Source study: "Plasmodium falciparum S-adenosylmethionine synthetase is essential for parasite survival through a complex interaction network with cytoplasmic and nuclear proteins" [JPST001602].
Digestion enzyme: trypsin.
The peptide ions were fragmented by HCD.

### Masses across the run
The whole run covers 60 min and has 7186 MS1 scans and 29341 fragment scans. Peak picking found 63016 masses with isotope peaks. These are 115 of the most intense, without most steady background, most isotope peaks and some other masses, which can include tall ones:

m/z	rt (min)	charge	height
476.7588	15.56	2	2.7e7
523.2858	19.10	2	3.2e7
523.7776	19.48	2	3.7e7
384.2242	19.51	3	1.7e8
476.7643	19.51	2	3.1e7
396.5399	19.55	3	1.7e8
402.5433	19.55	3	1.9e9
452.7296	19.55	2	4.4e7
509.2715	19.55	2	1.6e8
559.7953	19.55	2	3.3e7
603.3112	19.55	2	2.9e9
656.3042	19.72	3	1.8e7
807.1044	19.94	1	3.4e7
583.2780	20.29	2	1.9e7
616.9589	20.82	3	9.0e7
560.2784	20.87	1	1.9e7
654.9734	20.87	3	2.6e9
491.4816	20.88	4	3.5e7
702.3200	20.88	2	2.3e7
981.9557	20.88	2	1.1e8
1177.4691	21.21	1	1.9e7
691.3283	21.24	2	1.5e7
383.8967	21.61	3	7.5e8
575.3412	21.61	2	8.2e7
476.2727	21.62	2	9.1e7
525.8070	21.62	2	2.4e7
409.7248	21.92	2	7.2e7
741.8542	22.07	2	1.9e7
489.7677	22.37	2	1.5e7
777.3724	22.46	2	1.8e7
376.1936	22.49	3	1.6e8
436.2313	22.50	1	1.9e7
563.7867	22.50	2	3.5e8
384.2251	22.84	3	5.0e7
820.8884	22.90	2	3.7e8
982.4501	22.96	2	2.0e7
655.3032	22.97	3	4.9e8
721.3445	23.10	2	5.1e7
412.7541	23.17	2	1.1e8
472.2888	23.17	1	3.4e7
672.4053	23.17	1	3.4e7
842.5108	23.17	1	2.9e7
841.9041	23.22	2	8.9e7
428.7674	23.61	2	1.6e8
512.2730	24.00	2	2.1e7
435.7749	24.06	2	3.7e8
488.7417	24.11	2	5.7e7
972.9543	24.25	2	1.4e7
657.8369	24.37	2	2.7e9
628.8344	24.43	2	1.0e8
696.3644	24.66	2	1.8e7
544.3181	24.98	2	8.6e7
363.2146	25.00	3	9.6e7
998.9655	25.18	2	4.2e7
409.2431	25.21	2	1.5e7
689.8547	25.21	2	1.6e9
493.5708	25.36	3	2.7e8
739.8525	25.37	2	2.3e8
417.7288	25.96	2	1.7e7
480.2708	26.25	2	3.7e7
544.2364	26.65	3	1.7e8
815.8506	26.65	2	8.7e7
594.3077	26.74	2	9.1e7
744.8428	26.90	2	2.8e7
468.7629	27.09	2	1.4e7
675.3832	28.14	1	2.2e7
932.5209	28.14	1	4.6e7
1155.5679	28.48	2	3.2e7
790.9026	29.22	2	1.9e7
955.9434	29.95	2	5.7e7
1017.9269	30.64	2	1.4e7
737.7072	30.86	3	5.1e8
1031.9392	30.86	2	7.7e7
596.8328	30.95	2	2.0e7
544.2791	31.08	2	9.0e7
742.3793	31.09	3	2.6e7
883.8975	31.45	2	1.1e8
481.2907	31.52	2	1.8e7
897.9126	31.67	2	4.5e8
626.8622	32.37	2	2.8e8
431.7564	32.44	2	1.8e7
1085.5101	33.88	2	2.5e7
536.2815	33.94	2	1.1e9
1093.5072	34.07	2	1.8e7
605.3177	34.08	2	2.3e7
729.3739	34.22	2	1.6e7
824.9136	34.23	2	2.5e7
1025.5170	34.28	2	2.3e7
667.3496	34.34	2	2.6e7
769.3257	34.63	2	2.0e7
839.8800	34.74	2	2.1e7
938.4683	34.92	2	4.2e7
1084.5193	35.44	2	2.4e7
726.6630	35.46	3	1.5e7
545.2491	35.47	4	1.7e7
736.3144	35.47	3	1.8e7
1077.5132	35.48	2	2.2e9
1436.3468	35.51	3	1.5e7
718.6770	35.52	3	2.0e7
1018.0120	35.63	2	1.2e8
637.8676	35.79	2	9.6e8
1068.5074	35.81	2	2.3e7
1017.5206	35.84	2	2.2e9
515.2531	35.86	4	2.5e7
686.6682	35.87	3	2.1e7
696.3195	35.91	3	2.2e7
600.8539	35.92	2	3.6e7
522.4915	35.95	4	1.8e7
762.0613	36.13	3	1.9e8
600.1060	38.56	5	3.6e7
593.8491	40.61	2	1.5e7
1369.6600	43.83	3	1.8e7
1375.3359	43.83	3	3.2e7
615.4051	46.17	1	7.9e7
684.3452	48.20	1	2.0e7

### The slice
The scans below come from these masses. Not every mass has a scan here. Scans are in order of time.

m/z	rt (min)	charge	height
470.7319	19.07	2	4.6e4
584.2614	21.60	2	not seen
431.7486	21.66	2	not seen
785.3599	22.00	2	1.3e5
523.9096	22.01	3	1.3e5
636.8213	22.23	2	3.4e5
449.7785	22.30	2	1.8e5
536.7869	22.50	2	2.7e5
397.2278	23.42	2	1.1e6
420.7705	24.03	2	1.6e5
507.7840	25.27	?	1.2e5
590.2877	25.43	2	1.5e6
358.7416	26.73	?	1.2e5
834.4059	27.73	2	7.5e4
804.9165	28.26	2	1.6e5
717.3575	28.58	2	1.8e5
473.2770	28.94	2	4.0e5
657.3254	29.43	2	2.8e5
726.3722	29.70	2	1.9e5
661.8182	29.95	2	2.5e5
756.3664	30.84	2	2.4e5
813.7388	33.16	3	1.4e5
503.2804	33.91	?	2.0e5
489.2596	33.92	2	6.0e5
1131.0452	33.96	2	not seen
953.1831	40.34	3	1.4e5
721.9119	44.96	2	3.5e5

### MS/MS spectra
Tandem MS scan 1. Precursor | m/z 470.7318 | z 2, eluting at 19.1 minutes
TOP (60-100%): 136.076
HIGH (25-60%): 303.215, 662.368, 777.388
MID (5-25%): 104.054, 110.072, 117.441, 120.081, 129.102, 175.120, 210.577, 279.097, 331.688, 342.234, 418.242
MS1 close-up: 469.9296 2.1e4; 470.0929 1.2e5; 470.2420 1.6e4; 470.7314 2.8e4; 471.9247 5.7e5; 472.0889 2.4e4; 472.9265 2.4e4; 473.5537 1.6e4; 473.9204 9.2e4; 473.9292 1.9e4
Top candidate: YDMIDKR
Confidence: very strong, 99%
Fragment assignments: 175.120 [y1], 303.215 [y2], 418.242 [y3], 662.368 [y5], 331.688 [y5(2+)], 777.388 [y6], 279.097 [b2], 104.054 [Imm-M], 136.076 [Imm-Y]

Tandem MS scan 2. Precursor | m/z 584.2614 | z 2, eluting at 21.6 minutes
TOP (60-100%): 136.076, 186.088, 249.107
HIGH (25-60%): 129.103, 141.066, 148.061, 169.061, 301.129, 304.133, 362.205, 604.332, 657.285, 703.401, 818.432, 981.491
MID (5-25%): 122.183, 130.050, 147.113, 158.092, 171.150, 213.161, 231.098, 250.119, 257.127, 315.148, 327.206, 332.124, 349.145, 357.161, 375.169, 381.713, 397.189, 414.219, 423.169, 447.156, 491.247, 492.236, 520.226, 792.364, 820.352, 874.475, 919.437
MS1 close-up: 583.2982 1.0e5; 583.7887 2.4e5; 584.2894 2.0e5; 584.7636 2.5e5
Top candidate: YHPVC(cam)YVTE
Confidence: very strong, 99%
Fragment assignments: 148.061 [y1], 249.107 [y2], 301.129 [b2], 657.285 [b5], 820.352 [b6], 130.050 [y1-H2O], 231.098 [y2-H2O], 357.161 [internal PVC(cam)], 423.169 [internal VC(cam)Y], 520.226 [internal PVC(cam)Y], 136.076 [Imm-Y]

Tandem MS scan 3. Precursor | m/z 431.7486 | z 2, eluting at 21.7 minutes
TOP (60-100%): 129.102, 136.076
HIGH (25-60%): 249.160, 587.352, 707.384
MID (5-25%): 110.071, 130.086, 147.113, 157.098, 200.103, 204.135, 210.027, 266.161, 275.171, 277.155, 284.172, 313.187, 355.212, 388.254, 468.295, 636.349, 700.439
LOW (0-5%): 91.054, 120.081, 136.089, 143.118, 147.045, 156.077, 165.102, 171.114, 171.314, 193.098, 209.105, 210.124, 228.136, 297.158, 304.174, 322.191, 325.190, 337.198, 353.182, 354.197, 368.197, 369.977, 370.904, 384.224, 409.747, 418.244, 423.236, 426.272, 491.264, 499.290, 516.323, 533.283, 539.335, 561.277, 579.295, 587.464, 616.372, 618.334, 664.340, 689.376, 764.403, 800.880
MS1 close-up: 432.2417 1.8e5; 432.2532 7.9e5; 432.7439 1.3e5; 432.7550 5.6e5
Top candidate: no peptide assigned

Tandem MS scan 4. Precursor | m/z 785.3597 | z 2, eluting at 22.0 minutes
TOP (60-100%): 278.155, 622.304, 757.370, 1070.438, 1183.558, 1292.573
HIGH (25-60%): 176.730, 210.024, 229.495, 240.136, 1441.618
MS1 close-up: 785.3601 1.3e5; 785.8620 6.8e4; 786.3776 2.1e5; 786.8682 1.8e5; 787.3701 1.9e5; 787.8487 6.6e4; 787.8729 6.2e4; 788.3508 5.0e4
Top candidate: KEELGNDYVEDMK
Confidence: strong, 90%
Fragment assignments: 278.155 [y2], 1070.438 [y9], 1441.618 [y12], 1292.573 [b11], 240.136 [b2-H2O]

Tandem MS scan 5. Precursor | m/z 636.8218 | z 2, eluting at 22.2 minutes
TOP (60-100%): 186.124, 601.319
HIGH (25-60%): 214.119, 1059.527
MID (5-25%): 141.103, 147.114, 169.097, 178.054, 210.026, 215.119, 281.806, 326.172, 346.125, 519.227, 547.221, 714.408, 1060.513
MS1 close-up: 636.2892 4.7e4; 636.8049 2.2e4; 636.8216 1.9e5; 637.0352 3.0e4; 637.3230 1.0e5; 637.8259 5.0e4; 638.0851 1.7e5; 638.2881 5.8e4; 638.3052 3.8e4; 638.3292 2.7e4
Top candidate: NVSEEIPVEEK
Confidence: strong, 90%
Fragment assignments: 147.114 [y1], 601.319 [y5], 714.408 [y6], 1059.527 [y9], 214.119 [b2], 186.124 [a2], 326.172 [internal PVE], 346.125 [internal SEE], 215.119 [b2 M+1]

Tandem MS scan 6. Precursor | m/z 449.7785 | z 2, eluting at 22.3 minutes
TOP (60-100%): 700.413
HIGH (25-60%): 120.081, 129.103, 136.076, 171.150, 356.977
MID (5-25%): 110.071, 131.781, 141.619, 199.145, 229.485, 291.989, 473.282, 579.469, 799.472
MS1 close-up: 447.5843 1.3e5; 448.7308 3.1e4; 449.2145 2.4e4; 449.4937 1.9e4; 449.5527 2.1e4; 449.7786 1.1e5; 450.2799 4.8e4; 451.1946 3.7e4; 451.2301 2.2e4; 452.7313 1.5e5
Top candidate: VVAVNQIR
Confidence: weak, 55%
Fragment assignments: 700.413 [y6], 799.472 [y7], 199.145 [b2], 171.150 [a2]

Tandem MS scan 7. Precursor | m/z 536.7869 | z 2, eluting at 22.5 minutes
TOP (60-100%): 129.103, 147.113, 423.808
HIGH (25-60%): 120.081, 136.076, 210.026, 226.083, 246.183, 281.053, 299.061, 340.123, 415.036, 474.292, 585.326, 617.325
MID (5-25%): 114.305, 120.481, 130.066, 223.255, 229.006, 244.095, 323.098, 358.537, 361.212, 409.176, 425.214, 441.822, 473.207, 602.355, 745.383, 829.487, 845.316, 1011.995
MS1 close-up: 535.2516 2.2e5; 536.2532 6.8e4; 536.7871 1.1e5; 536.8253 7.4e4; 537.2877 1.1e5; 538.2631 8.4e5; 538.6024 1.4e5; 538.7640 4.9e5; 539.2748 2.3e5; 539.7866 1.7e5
Top candidate: ENNIQLDVK
Confidence: very strong, 98%
Fragment assignments: 147.113 [y1], 246.183 [y2], 361.212 [y3], 474.292 [y4], 602.355 [y5], 829.487 [y7], 244.095 [b2], 129.103 [y1-H2O], 585.326 [y5-NH3], 226.083 [b2-H2O], 340.123 [b3-H2O]

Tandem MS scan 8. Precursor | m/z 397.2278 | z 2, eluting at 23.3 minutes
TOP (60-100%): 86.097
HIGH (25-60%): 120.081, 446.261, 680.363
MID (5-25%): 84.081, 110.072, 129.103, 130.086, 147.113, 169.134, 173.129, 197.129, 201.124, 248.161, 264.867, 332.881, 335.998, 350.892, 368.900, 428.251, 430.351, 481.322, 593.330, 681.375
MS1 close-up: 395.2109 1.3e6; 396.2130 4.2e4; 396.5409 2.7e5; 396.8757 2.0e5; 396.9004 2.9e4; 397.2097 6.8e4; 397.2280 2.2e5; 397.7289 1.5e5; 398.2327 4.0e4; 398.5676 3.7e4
Top candidate: ISFVEAK
Confidence: moderate, 75%
Fragment assignments: 147.113 [y1], 446.261 [y4], 593.330 [y5], 680.363 [y6], 201.124 [b2], 129.103 [y1-H2O], 130.086 [y1-NH3], 428.251 [y4-H2O], 173.129 [a2], 84.081 [Imm-K-NH3], 86.097 [Imm-L/I], 120.081 [Imm-F]

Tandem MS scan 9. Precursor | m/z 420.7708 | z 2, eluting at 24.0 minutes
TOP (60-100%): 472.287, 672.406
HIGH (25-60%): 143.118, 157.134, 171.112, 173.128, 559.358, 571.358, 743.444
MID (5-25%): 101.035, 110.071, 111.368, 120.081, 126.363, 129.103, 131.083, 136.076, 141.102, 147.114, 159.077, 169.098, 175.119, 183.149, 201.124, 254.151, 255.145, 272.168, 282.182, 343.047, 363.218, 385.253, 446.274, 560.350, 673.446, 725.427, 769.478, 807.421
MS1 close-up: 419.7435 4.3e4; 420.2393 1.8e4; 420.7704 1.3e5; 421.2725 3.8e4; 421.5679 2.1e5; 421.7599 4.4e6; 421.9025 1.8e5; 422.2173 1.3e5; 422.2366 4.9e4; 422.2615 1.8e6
Top candidate: APIIAVTR
Confidence: strong, 85%
Fragment assignments: 175.119 [y1], 446.274 [y4], 559.358 [y5], 385.253 [y7(2+)], 169.098 [b2], 282.182 [b3], 141.102 [a2]
Probably co-isolated: VATVSLPR, 2+, precursor 421.76. Ions: 171.112 [b2], 472.287 [y4], 571.358 [y5], 672.406 [y6], 743.444 [y7]

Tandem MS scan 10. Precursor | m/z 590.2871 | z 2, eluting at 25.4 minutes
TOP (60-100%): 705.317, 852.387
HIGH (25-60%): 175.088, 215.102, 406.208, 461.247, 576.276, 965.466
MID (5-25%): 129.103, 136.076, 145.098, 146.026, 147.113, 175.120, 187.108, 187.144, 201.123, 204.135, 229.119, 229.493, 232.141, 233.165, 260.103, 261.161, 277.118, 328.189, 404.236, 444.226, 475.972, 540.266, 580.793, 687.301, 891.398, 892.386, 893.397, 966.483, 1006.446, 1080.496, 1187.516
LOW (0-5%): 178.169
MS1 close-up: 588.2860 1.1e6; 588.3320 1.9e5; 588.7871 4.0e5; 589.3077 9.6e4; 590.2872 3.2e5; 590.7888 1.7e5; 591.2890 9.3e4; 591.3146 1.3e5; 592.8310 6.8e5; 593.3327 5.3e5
Top candidate: VDIFEDTQGR
Confidence: very strong, 99%
Fragment assignments: 175.120 [y1], 232.141 [y2], 461.247 [y4], 576.276 [y5], 705.317 [y6], 852.387 [y7], 965.466 [y8], 1080.496 [y9], 215.102 [b2], 328.189 [b3], 444.226 [y4-NH3], 687.301 [y6-H2O], 187.108 [a2], 201.123 [internal DI-CO], 229.119 [internal DI], 233.165 [internal IF-CO], 261.161 [internal IF], 277.118 [internal FE]

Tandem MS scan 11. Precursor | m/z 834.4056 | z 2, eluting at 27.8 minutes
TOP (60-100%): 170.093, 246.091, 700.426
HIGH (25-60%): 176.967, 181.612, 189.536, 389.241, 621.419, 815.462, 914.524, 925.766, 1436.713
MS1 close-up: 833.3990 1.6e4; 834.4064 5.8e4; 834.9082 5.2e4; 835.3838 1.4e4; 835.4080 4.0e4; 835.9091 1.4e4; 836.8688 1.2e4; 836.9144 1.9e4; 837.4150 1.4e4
Top candidate: NMSSNGYVDPTIIEK
Confidence: strong, 90%
Fragment assignments: 389.241 [y3], 700.426 [y6], 815.462 [y7], 914.524 [y8], 246.091 [b2]

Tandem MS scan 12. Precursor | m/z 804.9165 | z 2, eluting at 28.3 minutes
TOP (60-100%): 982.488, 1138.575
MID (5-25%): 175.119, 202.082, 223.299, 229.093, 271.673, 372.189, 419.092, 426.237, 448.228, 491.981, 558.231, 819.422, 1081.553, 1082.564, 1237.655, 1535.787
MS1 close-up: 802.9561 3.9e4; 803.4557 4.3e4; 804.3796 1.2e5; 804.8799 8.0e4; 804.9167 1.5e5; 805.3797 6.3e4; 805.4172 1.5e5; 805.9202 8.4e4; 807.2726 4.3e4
Top candidate: LGSNVGVYTTEALER
Confidence: strong, 90%
Fragment assignments: 175.119 [y1], 819.422 [y7], 982.488 [y8], 1081.553 [y9], 1138.575 [y10], 1237.655 [y11], 372.189 [b4], 202.082 [internal SN], 1082.564 [y9 M+1]

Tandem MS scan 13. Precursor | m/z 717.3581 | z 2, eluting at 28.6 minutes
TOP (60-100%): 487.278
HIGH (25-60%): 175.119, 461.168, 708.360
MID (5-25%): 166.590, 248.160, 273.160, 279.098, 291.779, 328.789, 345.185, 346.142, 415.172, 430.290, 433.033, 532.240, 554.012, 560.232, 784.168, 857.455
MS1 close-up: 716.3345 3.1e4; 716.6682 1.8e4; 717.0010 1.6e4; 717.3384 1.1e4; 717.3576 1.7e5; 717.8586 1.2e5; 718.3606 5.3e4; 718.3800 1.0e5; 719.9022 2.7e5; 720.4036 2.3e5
Top candidate: (pyro)-QAYDVLTDDVRR
Confidence: strong, 90%
Fragment assignments: 175.119 [y1], 430.290 [y3], 487.278 [y8(2+)], 346.142 [b3], 461.168 [b4], 560.232 [b5], 857.455 [y7-NH3], 532.240 [a5], 708.360 [p-H2O(2+)], 279.098 [internal YD]

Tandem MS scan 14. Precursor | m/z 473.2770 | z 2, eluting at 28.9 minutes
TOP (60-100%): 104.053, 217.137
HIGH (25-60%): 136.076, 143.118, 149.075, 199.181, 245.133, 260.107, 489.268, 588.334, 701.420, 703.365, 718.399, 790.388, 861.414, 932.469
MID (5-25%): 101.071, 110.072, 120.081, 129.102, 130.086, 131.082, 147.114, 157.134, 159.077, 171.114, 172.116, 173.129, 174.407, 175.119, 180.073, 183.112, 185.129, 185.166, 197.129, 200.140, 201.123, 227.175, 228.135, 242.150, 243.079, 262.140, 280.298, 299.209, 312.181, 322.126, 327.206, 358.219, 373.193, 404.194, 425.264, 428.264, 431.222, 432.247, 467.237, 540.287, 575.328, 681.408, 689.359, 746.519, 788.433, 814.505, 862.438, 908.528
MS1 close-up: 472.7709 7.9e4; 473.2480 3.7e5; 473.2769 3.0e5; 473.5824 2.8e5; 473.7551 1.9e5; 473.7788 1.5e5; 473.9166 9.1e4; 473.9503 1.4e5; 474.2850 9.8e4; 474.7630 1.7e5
Top candidate: MLIVGGIDK
Confidence: very strong, 99%
Fragment assignments: 147.114 [y1], 262.140 [y2], 432.247 [y4], 489.268 [y5], 588.334 [y6], 701.420 [y7], 814.505 [y8], 245.133 [b2], 358.219 [b3], 129.102 [y1-H2O], 130.086 [y1-NH3], 217.137 [a2], 228.135 [internal GGI], 327.206 [internal IVGG], 104.053 [Imm-M]

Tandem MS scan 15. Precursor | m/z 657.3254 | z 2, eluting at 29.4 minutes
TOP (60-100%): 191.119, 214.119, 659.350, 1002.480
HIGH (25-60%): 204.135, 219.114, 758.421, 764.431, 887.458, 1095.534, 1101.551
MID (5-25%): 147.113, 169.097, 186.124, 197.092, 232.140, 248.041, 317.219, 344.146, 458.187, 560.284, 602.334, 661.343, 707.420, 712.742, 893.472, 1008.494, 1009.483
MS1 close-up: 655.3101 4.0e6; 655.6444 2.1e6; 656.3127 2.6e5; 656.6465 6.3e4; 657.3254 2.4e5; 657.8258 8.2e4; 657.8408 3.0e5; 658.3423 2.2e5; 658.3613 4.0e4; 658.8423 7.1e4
Top candidate: AFSDEGYNLLGK
Confidence: very strong, 99%
Fragment assignments: 147.113 [y1], 204.135 [y2], 317.219 [y3], 764.431 [y7], 893.472 [y8], 1008.494 [y9], 1095.534 [y10], 219.114 [b2], 186.124 [y2-H2O], 191.119 [a2]

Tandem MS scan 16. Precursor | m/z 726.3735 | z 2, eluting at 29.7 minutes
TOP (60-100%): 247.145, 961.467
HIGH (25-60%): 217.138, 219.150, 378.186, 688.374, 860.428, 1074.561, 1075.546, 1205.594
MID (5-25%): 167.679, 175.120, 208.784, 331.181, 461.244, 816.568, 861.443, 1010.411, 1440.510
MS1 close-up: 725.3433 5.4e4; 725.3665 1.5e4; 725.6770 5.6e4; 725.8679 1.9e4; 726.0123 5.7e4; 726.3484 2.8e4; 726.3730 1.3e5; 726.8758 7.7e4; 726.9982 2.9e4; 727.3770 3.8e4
Top candidate: VFMITGDNINTAR
Confidence: very strong, 99%
Fragment assignments: 175.120 [y1], 461.244 [y4], 688.374 [y6], 860.428 [y8], 961.467 [y9], 1074.561 [y10], 1205.594 [y11], 247.145 [b2], 378.186 [b3], 219.150 [a2]

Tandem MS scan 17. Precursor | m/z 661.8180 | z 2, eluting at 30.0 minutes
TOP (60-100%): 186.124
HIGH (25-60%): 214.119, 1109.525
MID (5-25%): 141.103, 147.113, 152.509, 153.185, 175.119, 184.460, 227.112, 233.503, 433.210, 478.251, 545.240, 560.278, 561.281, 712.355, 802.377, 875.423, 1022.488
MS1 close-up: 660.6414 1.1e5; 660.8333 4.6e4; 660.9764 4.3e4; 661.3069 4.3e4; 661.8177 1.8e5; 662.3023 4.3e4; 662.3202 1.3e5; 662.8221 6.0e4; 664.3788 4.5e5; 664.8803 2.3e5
Top candidate: NVSFYSFTTEK
Confidence: very strong, 99%
Fragment assignments: 147.113 [y1], 478.251 [y4], 712.355 [y6], 875.423 [y7], 1022.488 [y8], 1109.525 [y9], 214.119 [b2], 186.124 [a2], 545.240 [internal FYSF]

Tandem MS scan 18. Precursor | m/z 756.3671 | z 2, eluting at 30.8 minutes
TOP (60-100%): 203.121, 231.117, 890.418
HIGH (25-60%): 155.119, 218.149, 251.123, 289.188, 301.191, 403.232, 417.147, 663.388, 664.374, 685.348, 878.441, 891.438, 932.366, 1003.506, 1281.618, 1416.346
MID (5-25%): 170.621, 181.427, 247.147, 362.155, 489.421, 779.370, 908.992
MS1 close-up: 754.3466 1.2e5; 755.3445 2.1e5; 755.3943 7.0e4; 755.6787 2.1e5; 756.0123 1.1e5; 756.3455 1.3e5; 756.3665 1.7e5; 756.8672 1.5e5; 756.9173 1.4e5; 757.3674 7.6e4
Top candidate: VMMFIGGADTTSPGK
Confidence: strong, 90%
Fragment assignments: 301.191 [y3], 890.418 [y10], 1003.506 [y11], 1281.618 [y13], 231.117 [b2], 362.155 [b3], 203.121 [a2]

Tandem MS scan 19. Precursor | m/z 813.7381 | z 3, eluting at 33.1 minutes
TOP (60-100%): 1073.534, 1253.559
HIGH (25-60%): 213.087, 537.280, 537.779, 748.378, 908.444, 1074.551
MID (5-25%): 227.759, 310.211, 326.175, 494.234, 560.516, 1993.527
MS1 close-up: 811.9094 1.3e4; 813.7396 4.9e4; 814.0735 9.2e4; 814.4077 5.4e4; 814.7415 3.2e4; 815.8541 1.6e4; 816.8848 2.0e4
Top candidate: ENLHLTAEETDIPDLSNLESAK
Confidence: weak, 60%
Fragment assignments: 748.378 [y7], 1073.534 [y10], 537.280 [y10(2+)], 494.234 [b4], 908.444 [b8], 1253.559 [b11], 213.087 [internal PD], 537.779 [y10(2+) M+1]

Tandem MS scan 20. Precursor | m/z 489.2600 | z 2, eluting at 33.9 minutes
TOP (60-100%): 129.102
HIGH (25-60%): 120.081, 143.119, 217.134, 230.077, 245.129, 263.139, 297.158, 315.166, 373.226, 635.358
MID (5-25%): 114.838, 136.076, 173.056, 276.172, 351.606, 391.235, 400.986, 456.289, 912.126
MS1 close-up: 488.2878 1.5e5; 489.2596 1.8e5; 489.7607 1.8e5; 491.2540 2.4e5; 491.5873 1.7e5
Top candidate: GDGIPFKPF
Confidence: very strong, 99%
Fragment assignments: 263.139 [y2], 391.235 [y3], 635.358 [y5], 173.056 [b2], 230.077 [b3], 245.129 [y2-H2O], 373.226 [y3-H2O], 120.081 [Imm-F]

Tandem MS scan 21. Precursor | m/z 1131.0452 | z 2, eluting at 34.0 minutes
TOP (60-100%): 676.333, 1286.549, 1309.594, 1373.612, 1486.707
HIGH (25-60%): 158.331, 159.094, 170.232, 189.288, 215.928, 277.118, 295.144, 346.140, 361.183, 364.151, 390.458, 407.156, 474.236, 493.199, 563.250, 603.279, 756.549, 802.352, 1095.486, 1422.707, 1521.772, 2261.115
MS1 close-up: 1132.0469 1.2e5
Top candidate: DLYGNIVLSGGTTM(ox)YEGIGER
Confidence: strong, 90%
Fragment assignments: 361.183 [y3], 1286.549 [y12], 1373.612 [y13], 1486.707 [y14], 563.250 [b5], 676.333 [b6], 1521.772 [y15-CH4SO]

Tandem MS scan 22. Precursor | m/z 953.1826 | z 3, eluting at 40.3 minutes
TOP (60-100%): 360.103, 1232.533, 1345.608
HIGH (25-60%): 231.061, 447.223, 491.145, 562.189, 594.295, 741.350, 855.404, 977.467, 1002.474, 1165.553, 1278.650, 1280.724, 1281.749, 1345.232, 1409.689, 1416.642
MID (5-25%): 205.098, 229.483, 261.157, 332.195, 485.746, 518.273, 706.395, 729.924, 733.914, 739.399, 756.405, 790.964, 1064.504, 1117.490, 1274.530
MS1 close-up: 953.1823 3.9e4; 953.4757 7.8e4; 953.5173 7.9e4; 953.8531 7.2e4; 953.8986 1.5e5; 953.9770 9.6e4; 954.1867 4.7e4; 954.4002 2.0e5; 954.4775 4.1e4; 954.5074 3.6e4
Top candidate: unidentified

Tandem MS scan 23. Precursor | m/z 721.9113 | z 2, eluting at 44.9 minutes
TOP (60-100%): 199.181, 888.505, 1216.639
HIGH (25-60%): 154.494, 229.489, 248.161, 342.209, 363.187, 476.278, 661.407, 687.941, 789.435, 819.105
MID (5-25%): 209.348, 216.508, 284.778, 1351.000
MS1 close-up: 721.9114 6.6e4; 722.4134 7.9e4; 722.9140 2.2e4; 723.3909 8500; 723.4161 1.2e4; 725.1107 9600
Top candidate: LLDNVVEALLDTK
Confidence: very strong, 99%
Fragment assignments: 248.161 [y2], 363.187 [y3], 476.278 [y4], 789.435 [y7], 888.505 [y8], 1216.639 [y11], 342.209 [b3], 199.181 [a2]

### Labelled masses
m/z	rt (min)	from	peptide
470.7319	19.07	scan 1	YDMIDKR
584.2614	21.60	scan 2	YHPVC(cam)YVTE
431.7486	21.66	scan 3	unlabelled
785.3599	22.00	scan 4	KEELGNDYVEDMK
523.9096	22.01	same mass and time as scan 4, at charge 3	KEELGNDYVEDMK
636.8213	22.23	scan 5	NVSEEIPVEEK
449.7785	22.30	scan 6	VVAVNQIR (uncertain)
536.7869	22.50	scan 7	ENNIQLDVK
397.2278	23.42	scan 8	ISFVEAK (uncertain)
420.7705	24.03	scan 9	APIIAVTR
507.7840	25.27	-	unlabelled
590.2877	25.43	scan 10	VDIFEDTQGR
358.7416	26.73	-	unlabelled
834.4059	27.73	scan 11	NMSSNGYVDPTIIEK
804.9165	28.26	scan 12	LGSNVGVYTTEALER
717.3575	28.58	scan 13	(pyro)-QAYDVLTDDVRR
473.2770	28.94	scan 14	MLIVGGIDK
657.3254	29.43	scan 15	AFSDEGYNLLGK
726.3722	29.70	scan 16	VFMITGDNINTAR
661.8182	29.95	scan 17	NVSFYSFTTEK
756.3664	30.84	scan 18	VMMFIGGADTTSPGK
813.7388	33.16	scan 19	ENLHLTAEETDIPDLSNLESAK (uncertain)
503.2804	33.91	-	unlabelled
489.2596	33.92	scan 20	GDGIPFKPF
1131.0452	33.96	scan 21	DLYGNIVLSGGTTM(ox)YEGIGER
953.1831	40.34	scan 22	unlabelled
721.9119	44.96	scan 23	LLDNVVEALLDTK